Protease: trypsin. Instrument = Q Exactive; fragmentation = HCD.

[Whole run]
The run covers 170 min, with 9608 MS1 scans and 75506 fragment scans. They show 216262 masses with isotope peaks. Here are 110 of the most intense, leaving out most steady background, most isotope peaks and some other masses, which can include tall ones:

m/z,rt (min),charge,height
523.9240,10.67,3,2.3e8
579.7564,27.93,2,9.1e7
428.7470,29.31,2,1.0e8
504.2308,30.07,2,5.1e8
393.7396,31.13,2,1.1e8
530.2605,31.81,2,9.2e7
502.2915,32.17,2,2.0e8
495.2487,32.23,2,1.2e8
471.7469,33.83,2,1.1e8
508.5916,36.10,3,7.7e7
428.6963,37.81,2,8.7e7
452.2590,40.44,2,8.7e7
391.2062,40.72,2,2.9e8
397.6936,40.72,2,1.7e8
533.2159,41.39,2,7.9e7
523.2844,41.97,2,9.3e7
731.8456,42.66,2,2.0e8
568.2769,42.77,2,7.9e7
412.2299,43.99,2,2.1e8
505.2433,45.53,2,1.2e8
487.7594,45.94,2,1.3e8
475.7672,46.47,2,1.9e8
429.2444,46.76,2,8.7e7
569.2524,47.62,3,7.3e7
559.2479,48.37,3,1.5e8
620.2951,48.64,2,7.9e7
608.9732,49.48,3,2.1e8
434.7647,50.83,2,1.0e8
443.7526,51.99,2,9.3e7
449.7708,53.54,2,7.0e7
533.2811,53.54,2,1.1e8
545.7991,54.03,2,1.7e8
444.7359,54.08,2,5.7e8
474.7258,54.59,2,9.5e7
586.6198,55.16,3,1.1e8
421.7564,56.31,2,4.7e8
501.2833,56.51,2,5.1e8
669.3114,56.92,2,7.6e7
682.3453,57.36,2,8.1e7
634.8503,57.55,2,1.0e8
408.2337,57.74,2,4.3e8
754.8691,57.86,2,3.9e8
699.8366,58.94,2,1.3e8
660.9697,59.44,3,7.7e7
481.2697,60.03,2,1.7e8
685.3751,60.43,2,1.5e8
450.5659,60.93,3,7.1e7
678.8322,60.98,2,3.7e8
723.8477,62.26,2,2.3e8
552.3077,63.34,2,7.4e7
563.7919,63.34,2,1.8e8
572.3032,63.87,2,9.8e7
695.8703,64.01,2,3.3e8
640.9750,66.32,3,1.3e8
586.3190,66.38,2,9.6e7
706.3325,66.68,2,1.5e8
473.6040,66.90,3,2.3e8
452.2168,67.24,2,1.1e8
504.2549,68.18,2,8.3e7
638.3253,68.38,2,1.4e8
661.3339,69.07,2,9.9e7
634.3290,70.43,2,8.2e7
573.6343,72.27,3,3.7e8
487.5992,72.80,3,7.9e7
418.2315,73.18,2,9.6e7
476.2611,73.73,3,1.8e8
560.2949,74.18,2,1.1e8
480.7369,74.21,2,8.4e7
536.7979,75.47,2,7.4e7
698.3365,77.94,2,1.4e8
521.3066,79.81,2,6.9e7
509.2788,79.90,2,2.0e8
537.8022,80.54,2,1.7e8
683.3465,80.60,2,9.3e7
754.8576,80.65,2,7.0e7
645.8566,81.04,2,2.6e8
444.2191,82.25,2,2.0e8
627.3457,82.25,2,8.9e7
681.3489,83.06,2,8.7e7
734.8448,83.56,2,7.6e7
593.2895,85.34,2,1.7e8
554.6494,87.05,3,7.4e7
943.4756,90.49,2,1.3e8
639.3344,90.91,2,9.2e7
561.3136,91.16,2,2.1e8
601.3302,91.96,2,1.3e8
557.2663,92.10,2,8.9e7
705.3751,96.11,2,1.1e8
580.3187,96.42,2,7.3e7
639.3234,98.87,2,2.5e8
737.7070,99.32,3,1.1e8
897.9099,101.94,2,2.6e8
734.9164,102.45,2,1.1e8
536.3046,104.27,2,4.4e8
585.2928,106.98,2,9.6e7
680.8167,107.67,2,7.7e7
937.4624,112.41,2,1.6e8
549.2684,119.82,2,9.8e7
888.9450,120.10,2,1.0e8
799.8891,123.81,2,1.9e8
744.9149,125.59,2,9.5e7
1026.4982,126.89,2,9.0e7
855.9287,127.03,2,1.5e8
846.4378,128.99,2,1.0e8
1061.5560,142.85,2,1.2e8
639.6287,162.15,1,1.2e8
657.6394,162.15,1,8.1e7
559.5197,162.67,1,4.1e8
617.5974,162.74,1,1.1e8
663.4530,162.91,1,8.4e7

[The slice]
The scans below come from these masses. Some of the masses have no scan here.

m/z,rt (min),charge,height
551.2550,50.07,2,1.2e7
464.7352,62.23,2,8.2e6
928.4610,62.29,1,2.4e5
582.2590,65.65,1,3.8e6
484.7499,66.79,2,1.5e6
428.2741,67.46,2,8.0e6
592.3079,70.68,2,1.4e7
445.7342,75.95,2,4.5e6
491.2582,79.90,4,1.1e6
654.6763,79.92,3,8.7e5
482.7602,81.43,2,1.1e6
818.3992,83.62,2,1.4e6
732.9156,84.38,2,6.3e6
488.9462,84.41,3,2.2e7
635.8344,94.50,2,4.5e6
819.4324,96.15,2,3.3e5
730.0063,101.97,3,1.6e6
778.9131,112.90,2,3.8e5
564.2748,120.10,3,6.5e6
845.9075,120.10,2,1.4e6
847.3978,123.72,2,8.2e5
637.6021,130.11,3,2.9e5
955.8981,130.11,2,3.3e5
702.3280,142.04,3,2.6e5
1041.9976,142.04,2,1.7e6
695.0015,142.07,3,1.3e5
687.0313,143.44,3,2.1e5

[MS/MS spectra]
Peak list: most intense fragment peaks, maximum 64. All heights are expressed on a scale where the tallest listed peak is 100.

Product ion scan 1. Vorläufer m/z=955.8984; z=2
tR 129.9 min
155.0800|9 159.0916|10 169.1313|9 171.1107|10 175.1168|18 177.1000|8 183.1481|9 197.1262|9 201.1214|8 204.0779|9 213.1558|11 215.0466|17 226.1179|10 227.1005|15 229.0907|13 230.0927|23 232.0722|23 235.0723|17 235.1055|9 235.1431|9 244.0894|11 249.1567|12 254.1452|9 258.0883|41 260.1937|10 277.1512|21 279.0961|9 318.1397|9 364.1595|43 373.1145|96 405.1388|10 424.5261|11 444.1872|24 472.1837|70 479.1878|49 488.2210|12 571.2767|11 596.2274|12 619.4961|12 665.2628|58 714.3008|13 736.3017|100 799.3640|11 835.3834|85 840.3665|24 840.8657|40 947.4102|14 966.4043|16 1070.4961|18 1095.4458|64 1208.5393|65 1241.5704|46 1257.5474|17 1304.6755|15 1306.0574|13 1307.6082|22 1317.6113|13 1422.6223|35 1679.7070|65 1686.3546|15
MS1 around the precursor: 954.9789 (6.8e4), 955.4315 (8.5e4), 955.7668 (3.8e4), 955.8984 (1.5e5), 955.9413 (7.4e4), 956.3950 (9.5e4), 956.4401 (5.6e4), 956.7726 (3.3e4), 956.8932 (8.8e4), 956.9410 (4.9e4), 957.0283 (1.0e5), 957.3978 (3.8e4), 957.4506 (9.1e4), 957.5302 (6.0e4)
Peak annotations:
ion	m/z
W immonium	159.0916
internal VA	171.1107
a2	204.0779
internal VL	213.1558
internal C[Carbamidomethyl]P-28	230.0927
b2	232.0722
internal C[Carbamidomethyl]P	258.0883
y3	364.1595
internal PC[Carbamidomethyl]D	373.1145
internal PC[Carbamidomethyl]DV	472.1837
y4	479.1878
y5	665.2628
y6	736.3017
y7	835.3834
y14^2	840.3665
y14^2 M+1	840.8657
y8	966.4043
y9	1095.4458
y10	1208.5393
y11	1307.6082
y12	1422.6223
y14	1679.7070
Ranking:
* AC[Carbamidomethyl]PC[Carbamidomethyl]DVLEMVAWDGC[Carbamidomethyl]K (prob. 99%)

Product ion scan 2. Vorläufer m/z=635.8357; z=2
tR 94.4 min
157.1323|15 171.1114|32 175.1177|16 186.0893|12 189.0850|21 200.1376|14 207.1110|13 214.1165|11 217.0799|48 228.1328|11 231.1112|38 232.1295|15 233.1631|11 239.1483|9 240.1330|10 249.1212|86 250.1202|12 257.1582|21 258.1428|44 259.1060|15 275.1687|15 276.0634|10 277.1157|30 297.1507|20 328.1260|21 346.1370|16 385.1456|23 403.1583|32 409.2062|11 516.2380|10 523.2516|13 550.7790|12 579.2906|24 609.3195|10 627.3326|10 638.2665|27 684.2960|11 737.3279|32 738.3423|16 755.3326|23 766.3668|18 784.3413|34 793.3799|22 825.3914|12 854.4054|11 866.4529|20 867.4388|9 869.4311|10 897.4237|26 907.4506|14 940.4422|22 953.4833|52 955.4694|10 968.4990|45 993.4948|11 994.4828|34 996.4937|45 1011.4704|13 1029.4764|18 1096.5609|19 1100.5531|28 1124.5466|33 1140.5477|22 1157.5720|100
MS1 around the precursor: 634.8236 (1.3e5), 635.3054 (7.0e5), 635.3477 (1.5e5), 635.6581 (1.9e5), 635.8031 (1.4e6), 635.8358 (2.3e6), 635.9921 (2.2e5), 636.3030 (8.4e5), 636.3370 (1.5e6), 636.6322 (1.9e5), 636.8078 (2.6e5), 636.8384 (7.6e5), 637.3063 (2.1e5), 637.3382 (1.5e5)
Peak annotations:
ion	m/z
b2	171.1114
y2-18	257.1582
y2-17	258.1428
y2	275.1687
y9^2	550.7790
y10^2	579.2906
b7	784.3413
y7	866.4529
a8	869.4311
b8	897.4237
y8	953.4833
a9	968.4990
b9	996.4937
a10	1096.5609
y9	1100.5531
b10	1124.5466
y10-17	1140.5477
y10	1157.5720
Ranking:
* IGFSEVELVQK, carrying a sodium ion in place of a proton (+21.982 Da) at an undetermined site (prob. 90%)

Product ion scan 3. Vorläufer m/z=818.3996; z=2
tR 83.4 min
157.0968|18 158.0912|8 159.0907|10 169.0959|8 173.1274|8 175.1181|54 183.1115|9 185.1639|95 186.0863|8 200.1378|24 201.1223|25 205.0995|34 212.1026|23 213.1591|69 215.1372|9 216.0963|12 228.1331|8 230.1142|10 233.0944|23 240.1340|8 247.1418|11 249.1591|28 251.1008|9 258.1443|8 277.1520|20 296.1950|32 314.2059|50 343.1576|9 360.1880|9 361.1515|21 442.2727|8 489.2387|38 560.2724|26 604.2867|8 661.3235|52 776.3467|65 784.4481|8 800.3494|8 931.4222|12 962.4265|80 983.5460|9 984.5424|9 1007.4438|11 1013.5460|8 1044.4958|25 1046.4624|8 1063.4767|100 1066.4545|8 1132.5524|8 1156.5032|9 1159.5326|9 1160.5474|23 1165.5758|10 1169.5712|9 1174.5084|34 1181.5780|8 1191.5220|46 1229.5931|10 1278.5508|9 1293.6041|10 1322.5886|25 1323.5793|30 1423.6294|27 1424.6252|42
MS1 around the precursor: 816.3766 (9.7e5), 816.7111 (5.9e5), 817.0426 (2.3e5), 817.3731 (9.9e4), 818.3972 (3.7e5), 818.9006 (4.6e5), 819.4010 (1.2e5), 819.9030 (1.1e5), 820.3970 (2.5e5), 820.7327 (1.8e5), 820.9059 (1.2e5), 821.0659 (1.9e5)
Peak annotations:
ion	m/z
y1-17	158.0912
W immonium	159.0907
internal VT-28	173.1274
y1	175.1181
internal VT-18	183.1115
a2	185.1639
internal GQ	186.0863
internal VT	201.1223
internal TM-28	205.0995
internal QT-18	212.1026
b2	213.1591
internal QT	230.1142
internal TM	233.0944
b3-18	296.1950
b3	314.2059
internal TMQ	361.1515
y4	489.2387
y5	560.2724
y6	661.3235
y7	776.3467
y8	962.4265
y9	1063.4767
y10-17	1174.5084
y10	1191.5220
y12	1423.6294
y12 M+1	1424.6252
Ranking:
* LVTMQTWDTAGQER (prob. 90%)

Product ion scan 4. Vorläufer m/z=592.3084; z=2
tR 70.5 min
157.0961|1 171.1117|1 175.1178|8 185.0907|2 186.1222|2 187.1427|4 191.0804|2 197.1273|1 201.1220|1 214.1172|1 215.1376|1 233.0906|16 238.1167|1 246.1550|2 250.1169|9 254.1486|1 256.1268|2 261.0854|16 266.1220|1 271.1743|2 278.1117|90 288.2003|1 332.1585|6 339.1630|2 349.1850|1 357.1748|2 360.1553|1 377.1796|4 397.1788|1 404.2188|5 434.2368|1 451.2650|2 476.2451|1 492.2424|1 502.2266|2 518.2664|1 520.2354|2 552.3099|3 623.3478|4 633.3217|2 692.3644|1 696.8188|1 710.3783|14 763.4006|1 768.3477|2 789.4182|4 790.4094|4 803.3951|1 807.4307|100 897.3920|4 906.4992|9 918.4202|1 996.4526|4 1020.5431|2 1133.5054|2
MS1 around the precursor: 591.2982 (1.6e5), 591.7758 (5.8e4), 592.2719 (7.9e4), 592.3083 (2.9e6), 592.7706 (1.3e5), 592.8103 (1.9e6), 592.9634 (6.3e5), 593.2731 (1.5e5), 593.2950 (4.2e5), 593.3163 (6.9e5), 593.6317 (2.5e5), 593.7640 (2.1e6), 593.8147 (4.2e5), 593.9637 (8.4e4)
Peak annotations:
ion	m/z
y1	175.1178
internal NV-28	186.1222
internal VP	197.1273
internal NV	214.1172
a2	250.1169
b2-17	261.0854
y2-17	271.1743
b2	278.1117
y2	288.2003
a3	349.1850
internal PTAS	357.1748
b3-17	360.1553
b3	377.1796
y7^2	404.2188
y3-17	434.2368
y3	451.2650
internal PTASY	520.2354
internal PTASYI	633.3217
y6-18	692.3644
y6	710.3783
y7-18	789.4182
y7-17	790.4094
y7	807.4307
y8	906.4992
y9	1020.5431
Ranking:
* YNVPTASYIR (prob. 99%)

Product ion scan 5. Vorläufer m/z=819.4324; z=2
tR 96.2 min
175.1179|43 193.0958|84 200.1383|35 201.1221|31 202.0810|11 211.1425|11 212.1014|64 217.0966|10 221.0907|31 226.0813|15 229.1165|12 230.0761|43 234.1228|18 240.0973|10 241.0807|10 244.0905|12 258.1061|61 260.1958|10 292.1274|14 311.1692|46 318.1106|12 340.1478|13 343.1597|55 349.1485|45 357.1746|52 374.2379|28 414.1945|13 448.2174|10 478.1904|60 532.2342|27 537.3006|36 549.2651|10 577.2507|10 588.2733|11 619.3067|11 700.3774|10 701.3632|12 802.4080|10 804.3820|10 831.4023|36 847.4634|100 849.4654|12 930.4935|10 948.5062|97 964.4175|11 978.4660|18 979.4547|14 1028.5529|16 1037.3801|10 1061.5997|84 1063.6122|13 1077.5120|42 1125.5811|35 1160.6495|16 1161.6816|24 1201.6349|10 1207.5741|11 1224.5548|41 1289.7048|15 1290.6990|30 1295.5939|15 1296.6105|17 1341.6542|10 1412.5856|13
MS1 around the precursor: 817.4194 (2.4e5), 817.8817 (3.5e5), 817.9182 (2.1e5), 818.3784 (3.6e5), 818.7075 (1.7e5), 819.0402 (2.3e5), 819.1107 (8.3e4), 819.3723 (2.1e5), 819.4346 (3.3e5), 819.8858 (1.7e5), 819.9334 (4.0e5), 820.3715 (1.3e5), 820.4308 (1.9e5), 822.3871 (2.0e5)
Peak annotations:
ion	m/z
a2	193.0958
b2	221.0907
y2	260.1958
internal PNV	311.1692
b3	349.1485
internal QEV	357.1746
y3	374.2379
b4	478.1904
y4	537.3006
internal PNVYN	588.2733
y12-18^2	700.3774
y7	847.4634
y8-18	930.4935
y8	948.5062
y9	1061.5997
y11	1289.7048
Ranking:
* GYQEVITPNVYNLK (prob. 99%)

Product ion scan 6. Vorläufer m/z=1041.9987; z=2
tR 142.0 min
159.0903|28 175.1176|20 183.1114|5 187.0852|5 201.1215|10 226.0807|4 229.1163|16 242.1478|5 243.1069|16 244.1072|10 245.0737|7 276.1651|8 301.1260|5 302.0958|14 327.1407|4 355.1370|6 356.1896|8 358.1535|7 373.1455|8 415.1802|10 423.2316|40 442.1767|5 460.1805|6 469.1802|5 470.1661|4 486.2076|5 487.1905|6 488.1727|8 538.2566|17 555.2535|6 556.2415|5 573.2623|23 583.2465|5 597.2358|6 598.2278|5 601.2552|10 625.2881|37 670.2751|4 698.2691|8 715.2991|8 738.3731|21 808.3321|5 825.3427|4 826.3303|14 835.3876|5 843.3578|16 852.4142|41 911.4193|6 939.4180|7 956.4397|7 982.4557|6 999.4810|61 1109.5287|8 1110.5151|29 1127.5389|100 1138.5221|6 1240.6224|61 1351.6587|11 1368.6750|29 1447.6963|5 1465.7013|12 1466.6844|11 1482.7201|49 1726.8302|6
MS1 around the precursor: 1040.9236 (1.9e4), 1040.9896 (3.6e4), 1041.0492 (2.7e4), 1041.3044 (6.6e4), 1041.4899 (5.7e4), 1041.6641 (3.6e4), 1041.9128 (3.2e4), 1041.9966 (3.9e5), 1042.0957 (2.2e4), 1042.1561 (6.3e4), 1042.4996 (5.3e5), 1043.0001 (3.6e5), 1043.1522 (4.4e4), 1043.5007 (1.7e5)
Peak annotations:
ion	m/z
W immonium	159.0903
y1	175.1176
a2	201.1215
b2	229.1163
internal QI	242.1478
internal NQ	243.1069
internal GW	244.1072
internal DE	245.0737
y2	276.1651
internal WN	301.1260
internal DEG	302.0958
internal EGW-18	355.1370
internal NQI	356.1896
internal EGW	373.1455
b4	415.1802
y3	423.2316
internal GWNQ	486.2076
internal EGWN	487.1905
internal DEGW	488.1727
y4	538.2566
a5	573.2623
b5-18	583.2465
b5	601.2552
y5	625.2881
b6-17	698.2691
b6	715.2991
y6	738.3731
b7-18	825.3427
b7-17	826.3303
y7-17	835.3876
b7	843.3578
y7	852.4142
b8-17	939.4180
b8	956.4397
y8-17	982.4557
y8	999.4810
y9-18	1109.5287
y9-17	1110.5151
y9	1127.5389
y10	1240.6224
y11-17	1351.6587
y11	1368.6750
y12-17	1465.7013
y12	1482.7201
Ranking:
* LDEGWNQIQFNLSDFTR (prob. 99%)

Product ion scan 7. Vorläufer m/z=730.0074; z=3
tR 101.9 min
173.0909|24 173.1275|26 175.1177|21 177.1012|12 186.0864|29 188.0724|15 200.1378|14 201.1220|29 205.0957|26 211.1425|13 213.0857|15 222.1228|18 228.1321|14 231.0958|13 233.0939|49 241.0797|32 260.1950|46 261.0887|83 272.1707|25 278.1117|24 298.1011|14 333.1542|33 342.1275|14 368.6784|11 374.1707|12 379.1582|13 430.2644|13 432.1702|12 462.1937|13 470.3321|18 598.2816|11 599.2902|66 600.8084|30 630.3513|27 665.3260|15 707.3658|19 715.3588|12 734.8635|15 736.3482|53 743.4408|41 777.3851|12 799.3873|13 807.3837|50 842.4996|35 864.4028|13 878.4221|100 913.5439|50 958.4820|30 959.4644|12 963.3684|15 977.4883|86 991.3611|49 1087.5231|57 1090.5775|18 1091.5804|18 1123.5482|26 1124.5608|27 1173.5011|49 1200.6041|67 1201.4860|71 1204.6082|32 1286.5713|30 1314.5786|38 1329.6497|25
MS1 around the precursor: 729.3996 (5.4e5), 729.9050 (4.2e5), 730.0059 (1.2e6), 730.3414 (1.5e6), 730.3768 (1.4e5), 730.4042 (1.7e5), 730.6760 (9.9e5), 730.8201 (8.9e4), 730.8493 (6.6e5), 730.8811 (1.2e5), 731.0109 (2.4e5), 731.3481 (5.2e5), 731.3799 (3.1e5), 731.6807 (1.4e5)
Peak annotations:
ion	m/z
y1	175.1177
a2	177.1012
b2	205.0957
b3	333.1542
y6^2	368.6784
internal TYN	379.1582
b4	462.1937
y5	599.2902
y13^2	734.8635
y6	736.3482
y14^2	799.3873
y7	807.3837
y8	878.4221
y9	977.4883
y10	1090.5775
y10 M+1	1091.5804
y11	1204.6082
Ranking:
* FGQEEETYNIVAAHGYFGR (prob. 99%)

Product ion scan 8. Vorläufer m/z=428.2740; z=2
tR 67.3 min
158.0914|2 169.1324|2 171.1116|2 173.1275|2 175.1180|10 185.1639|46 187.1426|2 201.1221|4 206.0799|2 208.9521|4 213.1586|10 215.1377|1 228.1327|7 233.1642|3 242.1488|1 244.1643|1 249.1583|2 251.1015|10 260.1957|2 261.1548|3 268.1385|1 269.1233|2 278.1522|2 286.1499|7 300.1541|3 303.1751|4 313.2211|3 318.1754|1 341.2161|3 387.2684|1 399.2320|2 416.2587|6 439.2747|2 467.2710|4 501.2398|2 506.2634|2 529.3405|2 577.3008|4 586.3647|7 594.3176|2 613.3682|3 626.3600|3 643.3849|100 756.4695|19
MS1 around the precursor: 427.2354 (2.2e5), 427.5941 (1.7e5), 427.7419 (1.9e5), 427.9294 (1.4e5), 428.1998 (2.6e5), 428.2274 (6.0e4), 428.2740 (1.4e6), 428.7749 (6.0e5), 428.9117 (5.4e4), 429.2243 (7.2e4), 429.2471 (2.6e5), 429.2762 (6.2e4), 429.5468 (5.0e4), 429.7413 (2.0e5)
Peak annotations:
ion	m/z
y1-17	158.0914
internal LG	171.1116
y1	175.1180
a2	185.1639
b2	213.1586
internal LGG	228.1327
internal IQ	242.1488
y2-17	286.1499
y2	303.1751
internal LGGL	341.2161
y3-17	399.2320
y3	416.2587
y4	529.3405
y5	586.3647
y6-17	626.3600
y6	643.3849
y7	756.4695
Ranking:
* VLGGLIQR (prob. 99%)

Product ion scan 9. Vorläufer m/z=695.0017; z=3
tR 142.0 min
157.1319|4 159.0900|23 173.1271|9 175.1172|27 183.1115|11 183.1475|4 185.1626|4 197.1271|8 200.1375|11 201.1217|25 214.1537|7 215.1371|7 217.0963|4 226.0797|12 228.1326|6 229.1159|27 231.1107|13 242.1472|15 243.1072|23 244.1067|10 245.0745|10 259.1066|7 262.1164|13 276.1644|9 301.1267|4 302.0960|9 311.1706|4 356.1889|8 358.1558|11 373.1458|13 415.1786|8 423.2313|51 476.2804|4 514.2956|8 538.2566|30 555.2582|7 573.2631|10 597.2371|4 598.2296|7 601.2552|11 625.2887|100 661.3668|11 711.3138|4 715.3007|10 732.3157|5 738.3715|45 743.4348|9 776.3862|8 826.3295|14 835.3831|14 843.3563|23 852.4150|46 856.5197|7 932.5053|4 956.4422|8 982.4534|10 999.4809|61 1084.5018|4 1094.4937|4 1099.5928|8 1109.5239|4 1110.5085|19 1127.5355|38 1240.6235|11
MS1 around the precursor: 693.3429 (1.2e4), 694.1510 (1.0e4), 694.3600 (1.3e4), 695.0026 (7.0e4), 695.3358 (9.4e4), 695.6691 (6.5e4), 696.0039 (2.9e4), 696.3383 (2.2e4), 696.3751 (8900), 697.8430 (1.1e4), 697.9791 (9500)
Same neutral mass as scan 6, at another charge and at about the same time. Recurring here: that scan's y3, y4, y5, y6, y7, y8, y9 and y10.
Peak annotations:
ion	m/z
W immonium	159.0900
y1	175.1172
internal NL-28	200.1375
a2	201.1217
internal QI-28	214.1537
internal NL	228.1326
b2	229.1159
internal QI	242.1472
internal NQ	243.1072
internal GW	244.1067
internal DE	245.0745
internal FN	262.1164
y2	276.1644
internal WN	301.1267
internal DEG	302.0960
internal NQI	356.1889
b3	358.1558
internal EGW	373.1458
b4	415.1786
y3	423.2313
y4	538.2566
a5	573.2631
b5	601.2552
y5	625.2887
b6	715.3007
y6	738.3715
b7-17	826.3295
y7-17	835.3831
b7	843.3563
y7	852.4150
b8	956.4422
y8-17	982.4534
y8	999.4809
b9	1084.5018
y9-18	1109.5239
y9-17	1110.5085
y9	1127.5355
y10	1240.6235
Ranking:
* LDEGWNQIQFNLSDFTR (prob. 99%)

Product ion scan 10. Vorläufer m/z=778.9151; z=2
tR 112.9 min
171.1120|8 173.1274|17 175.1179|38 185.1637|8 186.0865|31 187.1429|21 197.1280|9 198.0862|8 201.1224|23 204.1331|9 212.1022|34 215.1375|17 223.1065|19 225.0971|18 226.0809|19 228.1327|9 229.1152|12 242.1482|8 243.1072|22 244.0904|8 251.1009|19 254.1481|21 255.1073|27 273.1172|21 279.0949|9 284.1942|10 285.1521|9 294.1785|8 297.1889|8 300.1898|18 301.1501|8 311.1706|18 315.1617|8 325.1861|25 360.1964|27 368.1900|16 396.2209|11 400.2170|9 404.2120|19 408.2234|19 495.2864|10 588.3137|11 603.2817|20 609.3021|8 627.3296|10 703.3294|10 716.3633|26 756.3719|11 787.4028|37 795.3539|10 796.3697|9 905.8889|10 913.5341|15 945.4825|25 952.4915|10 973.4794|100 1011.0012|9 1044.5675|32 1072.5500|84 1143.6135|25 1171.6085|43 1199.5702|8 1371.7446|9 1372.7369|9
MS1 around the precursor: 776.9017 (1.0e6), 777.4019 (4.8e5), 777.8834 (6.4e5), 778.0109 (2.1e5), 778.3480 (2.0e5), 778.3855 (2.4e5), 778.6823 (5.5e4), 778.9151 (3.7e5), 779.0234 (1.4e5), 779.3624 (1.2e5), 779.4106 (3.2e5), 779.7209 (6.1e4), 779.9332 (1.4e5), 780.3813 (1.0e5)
Peak annotations:
ion	m/z
internal SL-28	173.1274
y1	175.1179
b2	186.0865
internal SL	201.1224
internal NE-18	226.0809
internal IN	228.1327
internal NE	244.0904
b3-18	255.1073
b3	273.1172
internal SLV	300.1898
y3	360.1964
b4-18	368.1900
y5	603.2817
y6	716.3633
y7	787.4028
y8	973.4794
y9	1072.5500
y10	1171.6085
Ranking:
* GQSLVVWAINEGQR (prob. 99%)

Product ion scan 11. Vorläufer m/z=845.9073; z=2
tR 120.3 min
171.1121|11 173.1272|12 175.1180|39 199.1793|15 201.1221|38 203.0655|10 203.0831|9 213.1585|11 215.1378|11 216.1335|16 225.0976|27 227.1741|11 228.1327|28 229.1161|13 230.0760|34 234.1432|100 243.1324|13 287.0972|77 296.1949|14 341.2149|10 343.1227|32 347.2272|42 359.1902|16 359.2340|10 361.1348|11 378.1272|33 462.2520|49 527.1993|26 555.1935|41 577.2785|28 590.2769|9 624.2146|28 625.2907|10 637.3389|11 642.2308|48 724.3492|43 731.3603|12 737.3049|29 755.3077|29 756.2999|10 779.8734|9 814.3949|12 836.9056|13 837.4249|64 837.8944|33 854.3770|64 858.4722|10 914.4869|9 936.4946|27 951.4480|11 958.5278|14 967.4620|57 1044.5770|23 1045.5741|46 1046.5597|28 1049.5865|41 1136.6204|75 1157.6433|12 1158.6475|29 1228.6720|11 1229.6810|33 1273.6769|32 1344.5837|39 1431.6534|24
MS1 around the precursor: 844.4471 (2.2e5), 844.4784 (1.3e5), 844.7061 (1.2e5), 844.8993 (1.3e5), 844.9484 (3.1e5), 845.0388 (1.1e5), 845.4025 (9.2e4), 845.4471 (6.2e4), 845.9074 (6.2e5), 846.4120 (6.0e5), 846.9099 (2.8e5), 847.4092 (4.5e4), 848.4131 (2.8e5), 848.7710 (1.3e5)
Peak annotations:
ion	m/z
y2-18	216.1335
b2	230.0760
y2	234.1432
b3	287.0972
y3	347.2272
y4	462.2520
a5	527.1993
b5	555.1935
y5	577.2785
y11^2	637.3389
y14-17^2	779.8734
p-18^2	836.9056
y10	1136.6204
y11	1273.6769
b12	1344.5837
Ranking:
* DNGMHALVIYDDLSK (prob. 99%)

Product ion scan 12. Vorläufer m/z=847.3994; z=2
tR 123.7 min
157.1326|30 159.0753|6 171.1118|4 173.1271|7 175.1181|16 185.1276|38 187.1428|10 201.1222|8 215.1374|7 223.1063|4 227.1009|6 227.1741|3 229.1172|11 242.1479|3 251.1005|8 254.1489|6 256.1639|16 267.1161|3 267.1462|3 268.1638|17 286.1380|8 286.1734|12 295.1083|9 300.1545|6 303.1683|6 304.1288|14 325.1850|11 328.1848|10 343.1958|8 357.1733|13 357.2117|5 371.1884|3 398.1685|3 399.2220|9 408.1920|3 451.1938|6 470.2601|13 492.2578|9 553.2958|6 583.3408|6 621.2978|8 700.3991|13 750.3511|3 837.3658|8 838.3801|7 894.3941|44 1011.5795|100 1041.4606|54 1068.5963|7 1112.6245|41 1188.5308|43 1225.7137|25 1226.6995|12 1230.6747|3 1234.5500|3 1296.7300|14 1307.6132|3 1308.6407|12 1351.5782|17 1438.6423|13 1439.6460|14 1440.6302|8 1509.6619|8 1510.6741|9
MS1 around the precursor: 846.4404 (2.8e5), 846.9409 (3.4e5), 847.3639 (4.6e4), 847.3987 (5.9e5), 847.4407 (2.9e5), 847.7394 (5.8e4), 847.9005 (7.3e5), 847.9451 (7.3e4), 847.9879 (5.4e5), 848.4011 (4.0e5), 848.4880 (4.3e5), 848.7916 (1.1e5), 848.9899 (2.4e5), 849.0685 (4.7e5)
Peak annotations:
ion	m/z
a2	157.1326
y1	175.1181
b2	185.1276
b3	256.1639
b4-18	325.1850
b4	343.1958
internal SYF	398.1685
y4	492.2578
y5	621.2978
y7	837.3658
y8	894.3941
y9	1041.4606
y10	1188.5308
y13	1509.6619
y13 M+1	1510.6741
Ranking:
* ALASYFFGSEEAM[Oxidation]VR (prob. 99%)

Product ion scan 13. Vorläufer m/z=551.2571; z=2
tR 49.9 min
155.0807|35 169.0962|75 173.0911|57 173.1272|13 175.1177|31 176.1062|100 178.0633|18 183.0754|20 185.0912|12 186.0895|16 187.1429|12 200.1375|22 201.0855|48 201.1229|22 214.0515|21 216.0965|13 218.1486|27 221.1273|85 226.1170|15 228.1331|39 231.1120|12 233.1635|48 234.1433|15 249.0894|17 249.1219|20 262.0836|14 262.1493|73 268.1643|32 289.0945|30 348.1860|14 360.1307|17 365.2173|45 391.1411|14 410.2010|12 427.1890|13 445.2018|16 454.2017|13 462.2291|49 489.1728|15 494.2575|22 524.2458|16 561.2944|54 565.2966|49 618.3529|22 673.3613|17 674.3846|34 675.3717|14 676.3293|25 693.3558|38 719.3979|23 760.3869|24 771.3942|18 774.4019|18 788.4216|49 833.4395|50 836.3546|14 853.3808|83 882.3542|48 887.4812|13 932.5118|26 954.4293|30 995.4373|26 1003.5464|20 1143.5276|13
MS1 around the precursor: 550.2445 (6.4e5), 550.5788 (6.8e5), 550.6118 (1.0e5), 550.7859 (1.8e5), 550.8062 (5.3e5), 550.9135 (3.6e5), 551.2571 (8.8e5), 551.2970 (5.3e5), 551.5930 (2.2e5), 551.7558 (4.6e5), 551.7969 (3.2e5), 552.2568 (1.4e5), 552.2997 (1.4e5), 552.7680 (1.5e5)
Peak annotations:
ion	m/z
y2-18	200.1375
y2-17	201.1229
y2	218.1486
a2	221.1273
b2-18	231.1120
b2	249.1219
y3-17	348.1860
internal C[Carbamidomethyl]QA	360.1307
y3	365.2173
b3-18	391.1411
internal C[Carbamidomethyl]QAE	489.1728
y4	494.2575
y5	565.2966
y6-17	676.3293
y6	693.3558
y7-17	836.3546
y7	853.3808
y8	954.4293
Ranking:
* FTC[Carbamidomethyl]QAEFAK (prob. 99%)

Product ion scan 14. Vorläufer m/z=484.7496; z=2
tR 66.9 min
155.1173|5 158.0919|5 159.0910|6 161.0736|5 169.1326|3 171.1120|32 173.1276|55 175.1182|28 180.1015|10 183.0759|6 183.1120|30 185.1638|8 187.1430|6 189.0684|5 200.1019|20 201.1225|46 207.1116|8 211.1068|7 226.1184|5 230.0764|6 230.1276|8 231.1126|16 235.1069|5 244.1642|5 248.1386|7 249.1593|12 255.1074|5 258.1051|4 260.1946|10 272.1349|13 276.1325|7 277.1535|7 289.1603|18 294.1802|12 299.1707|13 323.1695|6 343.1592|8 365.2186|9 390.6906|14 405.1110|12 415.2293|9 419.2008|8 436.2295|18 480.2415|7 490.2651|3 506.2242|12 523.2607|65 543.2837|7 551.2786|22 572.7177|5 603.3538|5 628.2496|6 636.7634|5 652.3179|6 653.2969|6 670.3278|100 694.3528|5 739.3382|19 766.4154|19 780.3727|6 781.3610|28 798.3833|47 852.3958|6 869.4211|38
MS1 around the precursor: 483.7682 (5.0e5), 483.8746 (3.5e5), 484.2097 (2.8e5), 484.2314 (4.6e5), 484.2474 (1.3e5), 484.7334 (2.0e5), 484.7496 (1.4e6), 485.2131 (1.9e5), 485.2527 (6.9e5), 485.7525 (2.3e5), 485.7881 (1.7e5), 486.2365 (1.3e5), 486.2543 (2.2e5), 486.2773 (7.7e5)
Peak annotations:
ion	m/z
y1-17	158.0919
b2	171.1120
y1	175.1182
internal AQ	200.1019
internal FS-28	207.1116
internal FS	235.1069
internal QF-28	248.1386
y2-17	272.1349
internal QF	276.1325
y2	289.1603
b3	299.1707
y6-18^2	390.6906
y3-17	419.2008
y3	436.2295
y4	523.2607
y5-18	652.3179
y5-17	653.2969
y5	670.3278
y6-18	780.3727
y6-17	781.3610
y6	798.3833
y7-17	852.3958
y7	869.4211
Ranking:
* VAQFSFNR (prob. 99%)

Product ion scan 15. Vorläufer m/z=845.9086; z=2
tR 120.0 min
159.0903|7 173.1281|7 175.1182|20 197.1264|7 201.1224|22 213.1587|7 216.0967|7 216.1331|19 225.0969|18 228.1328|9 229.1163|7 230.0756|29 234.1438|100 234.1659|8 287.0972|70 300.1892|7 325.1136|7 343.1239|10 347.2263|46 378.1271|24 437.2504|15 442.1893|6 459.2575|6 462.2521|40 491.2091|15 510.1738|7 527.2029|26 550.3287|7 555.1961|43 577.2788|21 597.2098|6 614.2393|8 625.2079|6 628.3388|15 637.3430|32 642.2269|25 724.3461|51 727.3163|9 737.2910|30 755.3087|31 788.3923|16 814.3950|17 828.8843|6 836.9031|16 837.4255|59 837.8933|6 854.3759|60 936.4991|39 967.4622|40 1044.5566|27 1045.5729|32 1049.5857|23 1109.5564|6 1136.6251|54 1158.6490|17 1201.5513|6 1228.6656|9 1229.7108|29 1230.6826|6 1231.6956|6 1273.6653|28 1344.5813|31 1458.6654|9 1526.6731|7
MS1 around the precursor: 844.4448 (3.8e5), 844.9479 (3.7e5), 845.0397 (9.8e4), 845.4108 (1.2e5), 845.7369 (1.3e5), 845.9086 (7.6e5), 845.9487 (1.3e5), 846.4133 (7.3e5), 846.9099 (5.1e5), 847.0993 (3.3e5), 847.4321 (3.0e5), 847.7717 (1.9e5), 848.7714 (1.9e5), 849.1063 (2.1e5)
Same precursor as scan 11 and at about the same time. Shared peaks include scan 11's b12, y2, y3, y4, y5, y10, y11 and y11^2.
Peak annotations:
ion	m/z
internal LS-28	173.1281
internal LS	201.1224
internal LV	213.1587
y2-18	216.1331
internal DL	229.1163
b2	230.0756
y2	234.1438
b3	287.0972
y3	347.2263
y4	462.2521
a5	527.2029
b5	555.1961
y5	577.2788
y11-18^2	628.3388
y11^2	637.3430
y14^2	788.3923
p-18^2	836.9031
y10	1136.6251
y11	1273.6653
b12	1344.5813
b14-18	1526.6731
Ranking:
* DNGMHALVIYDDLSK (prob. 99%)

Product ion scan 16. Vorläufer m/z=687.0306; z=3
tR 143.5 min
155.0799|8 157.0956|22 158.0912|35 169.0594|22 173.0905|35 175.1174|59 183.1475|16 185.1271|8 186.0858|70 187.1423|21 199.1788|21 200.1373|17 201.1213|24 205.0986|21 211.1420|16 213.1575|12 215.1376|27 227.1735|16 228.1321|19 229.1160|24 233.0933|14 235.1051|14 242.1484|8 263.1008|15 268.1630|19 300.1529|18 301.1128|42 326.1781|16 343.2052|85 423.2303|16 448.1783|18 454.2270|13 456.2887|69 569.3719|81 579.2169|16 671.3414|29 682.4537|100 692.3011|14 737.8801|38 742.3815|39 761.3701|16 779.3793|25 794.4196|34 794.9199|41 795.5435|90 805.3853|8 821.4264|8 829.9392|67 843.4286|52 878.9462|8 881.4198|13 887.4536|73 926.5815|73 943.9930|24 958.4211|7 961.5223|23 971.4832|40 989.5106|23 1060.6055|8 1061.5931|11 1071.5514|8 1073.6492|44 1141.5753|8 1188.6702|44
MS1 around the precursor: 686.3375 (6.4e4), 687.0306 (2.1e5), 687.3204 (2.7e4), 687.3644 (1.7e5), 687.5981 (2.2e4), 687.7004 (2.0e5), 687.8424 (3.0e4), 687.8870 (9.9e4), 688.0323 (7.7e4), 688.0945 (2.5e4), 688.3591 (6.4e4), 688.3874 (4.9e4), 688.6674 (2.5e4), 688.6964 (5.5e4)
Peak annotations: none made
Ranking: not identified

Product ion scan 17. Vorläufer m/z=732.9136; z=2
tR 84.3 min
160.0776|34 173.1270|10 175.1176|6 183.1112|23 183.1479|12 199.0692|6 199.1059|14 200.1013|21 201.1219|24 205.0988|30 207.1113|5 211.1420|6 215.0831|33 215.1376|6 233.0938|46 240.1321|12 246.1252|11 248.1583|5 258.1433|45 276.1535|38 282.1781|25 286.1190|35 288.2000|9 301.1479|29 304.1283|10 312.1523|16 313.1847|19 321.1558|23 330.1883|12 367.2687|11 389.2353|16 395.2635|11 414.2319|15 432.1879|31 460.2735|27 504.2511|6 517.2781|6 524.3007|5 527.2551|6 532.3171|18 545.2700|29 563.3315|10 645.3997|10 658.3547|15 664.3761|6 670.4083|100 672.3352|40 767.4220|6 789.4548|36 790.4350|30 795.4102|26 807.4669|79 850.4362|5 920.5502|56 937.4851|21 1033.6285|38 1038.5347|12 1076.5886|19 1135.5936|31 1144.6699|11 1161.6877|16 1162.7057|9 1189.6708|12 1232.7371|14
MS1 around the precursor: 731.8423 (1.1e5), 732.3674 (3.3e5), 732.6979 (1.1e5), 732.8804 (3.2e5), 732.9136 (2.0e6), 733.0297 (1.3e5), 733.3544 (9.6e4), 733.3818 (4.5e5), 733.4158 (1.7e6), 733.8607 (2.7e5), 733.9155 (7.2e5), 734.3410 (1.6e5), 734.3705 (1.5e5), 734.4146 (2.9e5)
Peak annotations:
ion	m/z
internal PI-28	183.1479
internal AQ	200.1013
a2	205.0988
internal PI	211.1420
b2-18	215.0831
b2	233.0938
y2-18	258.1433
y2	276.1535
internal PIA	282.1781
b3-18	286.1190
internal TAQ	301.1479
b3	304.1283
internal AQL	313.1847
y3	389.2353
internal PIAI	395.2635
internal TAQL	414.2319
b4	432.1879
y4	460.2735
a5	517.2781
internal PIAIE	524.3007
b5-18	527.2551
b5	545.2700
b6	658.3547
y6	670.4083
a7	767.4220
y7-18	789.4548
y7-17	790.4350
b7	795.4102
y7	807.4669
y8	920.5502
y9	1033.6285
b10	1076.5886
y10-17	1144.6699
y10	1161.6877
b11	1189.6708
y11	1232.7371
Ranking:
* MTAQLIHPIAIEK (prob. 99%)

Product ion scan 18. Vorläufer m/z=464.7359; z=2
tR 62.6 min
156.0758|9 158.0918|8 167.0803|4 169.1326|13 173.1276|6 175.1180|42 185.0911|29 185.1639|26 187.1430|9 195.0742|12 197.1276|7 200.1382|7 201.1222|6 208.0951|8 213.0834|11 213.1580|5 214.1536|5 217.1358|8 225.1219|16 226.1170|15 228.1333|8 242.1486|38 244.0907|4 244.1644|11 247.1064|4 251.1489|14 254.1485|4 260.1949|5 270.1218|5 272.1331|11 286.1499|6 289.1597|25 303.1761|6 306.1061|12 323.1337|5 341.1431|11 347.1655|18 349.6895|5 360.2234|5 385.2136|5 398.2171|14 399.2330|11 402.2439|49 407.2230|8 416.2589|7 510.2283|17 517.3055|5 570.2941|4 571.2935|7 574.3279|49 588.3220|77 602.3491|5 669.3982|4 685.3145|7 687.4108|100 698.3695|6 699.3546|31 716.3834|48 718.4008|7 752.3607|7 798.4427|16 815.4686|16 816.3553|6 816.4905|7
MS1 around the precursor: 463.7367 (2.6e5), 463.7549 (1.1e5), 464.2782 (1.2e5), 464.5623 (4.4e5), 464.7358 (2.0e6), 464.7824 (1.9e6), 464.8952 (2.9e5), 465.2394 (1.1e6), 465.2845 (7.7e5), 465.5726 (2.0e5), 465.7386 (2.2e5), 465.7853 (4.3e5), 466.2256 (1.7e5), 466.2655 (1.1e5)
Peak annotations:
ion	m/z
y1-17	158.0918
y1	175.1180
a2	185.0911
b2-18	195.0742
internal LN-28	200.1382
b2	213.0834
internal PQ	226.1170
internal LN	228.1333
y2-17	272.1331
y4-17^2	286.1499
y2	289.1597
b3-18	323.1337
b3	341.1431
y3-17	385.2136
y3	402.2439
y6^2	407.2230
y4-17	571.2935
y4	588.3220
y5-17	699.3546
y5	716.3834
Ranking:
* DPQWLNR (prob. 99%)

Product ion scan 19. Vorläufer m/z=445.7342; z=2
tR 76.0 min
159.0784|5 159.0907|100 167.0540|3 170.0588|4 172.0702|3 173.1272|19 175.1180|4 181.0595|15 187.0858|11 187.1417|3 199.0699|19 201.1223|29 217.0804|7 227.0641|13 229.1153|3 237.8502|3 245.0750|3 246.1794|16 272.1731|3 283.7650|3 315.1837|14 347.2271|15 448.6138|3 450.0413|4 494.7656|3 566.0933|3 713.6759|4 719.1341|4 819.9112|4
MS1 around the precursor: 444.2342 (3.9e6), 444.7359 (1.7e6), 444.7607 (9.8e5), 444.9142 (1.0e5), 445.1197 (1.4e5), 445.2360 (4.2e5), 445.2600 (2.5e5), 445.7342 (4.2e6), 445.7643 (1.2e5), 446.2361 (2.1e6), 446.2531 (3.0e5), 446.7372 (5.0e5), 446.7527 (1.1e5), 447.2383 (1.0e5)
Peak annotations: none made
Ranking: no reliable match

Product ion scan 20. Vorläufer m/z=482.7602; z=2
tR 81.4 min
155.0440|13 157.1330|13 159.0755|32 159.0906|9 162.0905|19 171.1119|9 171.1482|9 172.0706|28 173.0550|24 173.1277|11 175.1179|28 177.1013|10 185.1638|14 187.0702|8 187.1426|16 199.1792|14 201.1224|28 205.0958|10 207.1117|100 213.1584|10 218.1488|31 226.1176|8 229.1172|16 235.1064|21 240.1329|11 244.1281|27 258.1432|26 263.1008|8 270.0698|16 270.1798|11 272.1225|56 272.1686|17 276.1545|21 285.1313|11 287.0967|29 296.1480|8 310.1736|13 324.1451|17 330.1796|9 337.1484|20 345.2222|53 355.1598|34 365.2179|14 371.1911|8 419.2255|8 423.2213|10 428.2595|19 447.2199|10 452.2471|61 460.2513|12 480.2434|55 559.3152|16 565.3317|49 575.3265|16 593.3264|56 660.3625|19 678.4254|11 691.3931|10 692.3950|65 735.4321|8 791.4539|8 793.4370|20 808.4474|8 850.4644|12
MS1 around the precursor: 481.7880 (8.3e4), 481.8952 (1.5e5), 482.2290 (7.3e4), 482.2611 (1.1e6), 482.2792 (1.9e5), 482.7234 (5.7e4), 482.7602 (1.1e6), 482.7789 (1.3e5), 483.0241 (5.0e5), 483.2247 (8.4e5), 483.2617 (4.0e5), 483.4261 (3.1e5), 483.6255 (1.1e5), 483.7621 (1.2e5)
Peak annotations:
ion	m/z
b2-18	155.0440
b2	173.0550
a3	244.1281
y2-18	258.1432
internal VLG	270.1798
b3	272.1225
y2	276.1545
b4	371.1911
y3	423.2213
internal LGFE	447.2199
y4	480.2434
y5	593.3264
y6	692.3950
Ranking:
* DGVVLGFEK picked at isotope +1 (prob. 99%)

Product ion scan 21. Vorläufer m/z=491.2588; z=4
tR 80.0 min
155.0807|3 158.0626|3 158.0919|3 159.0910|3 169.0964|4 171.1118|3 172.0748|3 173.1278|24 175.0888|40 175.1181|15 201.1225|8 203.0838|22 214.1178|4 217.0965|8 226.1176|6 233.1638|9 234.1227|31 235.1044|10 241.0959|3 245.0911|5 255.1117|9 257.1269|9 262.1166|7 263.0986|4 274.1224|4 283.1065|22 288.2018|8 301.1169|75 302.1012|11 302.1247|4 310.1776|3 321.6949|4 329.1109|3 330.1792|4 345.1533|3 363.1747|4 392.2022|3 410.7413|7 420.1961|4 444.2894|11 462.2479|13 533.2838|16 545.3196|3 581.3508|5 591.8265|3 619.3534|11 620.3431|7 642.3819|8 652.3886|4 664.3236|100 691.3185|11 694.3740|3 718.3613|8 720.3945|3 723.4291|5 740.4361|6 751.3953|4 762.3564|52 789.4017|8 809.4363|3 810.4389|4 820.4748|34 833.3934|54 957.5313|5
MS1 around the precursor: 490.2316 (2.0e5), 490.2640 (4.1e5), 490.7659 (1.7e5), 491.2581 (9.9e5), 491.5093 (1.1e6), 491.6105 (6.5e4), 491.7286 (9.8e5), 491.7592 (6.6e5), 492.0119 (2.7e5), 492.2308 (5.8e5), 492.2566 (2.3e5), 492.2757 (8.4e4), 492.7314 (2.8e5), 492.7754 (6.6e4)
Peak annotations:
ion	m/z
y1-17	158.0919
y1	175.1181
a2	234.1227
b2-17	245.0911
b2	262.1166
y2	288.2018
b3-18	345.1533
internal PQH	363.1747
y8^2	410.7413
internal GPQH	420.1961
y4	444.2894
internal PAAHGV	533.2838
y5	581.3508
y11^2	591.8265
y12^2	620.3431
y6	652.3886
y7	723.4291
b7-18	762.3564
y8	820.4748
y9	957.5313
Ranking:
* NFTVNFGPQHPAAHGVLR (prob. 99%)

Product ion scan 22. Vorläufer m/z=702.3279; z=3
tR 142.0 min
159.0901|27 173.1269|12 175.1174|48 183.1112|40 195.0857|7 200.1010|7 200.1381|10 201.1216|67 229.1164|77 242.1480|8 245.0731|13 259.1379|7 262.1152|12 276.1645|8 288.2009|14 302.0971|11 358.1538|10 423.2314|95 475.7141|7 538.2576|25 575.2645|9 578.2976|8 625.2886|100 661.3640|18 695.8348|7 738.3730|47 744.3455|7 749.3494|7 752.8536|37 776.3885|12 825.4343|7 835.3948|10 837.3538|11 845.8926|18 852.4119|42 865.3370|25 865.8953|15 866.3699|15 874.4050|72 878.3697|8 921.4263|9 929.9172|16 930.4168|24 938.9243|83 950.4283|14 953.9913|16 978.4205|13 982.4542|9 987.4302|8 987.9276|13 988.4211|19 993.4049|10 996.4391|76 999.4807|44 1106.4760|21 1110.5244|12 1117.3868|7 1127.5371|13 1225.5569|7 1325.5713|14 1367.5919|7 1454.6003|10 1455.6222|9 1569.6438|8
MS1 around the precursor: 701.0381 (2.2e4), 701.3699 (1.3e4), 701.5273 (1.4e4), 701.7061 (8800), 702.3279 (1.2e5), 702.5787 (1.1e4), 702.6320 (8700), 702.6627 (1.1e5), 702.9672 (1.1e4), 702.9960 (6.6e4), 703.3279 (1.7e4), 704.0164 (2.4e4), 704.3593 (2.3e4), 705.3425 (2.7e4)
Peak annotations: none made
Ranking: not identified

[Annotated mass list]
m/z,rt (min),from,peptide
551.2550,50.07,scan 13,FTC[Carbamidomethyl]QAEFAK
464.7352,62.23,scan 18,DPQWLNR
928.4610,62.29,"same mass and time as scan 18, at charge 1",DPQWLNR
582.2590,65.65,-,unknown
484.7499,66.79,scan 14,VAQFSFNR
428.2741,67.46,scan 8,VLGGLIQR
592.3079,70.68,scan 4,YNVPTASYIR
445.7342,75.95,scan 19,unknown
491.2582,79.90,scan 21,NFTVNFGPQHPAAHGVLR
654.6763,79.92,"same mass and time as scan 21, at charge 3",NFTVNFGPQHPAAHGVLR
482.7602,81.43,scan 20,DGVVLGFEK picked at isotope +1
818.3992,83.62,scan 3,LVTMQTWDTAGQER
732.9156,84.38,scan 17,MTAQLIHPIAIEK
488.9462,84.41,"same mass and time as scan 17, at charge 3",MTAQLIHPIAIEK
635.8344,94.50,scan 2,IGFSEVELVQK + a sodium ion in place of a proton (+21.982 Da) (site open)
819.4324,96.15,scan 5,GYQEVITPNVYNLK
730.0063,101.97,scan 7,FGQEEETYNIVAAHGYFGR
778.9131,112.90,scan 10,GQSLVVWAINEGQR
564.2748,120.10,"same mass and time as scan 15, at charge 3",DNGMHALVIYDDLSK
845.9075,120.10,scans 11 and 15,DNGMHALVIYDDLSK
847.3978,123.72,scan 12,ALASYFFGSEEAM[Oxidation]VR
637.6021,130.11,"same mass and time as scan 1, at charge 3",AC[Carbamidomethyl]PC[Carbamidomethyl]DVLEMVAWDGC[Carbamidomethyl]K
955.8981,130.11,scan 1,AC[Carbamidomethyl]PC[Carbamidomethyl]DVLEMVAWDGC[Carbamidomethyl]K
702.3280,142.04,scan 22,unknown
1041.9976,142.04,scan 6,LDEGWNQIQFNLSDFTR
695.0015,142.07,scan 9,LDEGWNQIQFNLSDFTR
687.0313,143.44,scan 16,unknown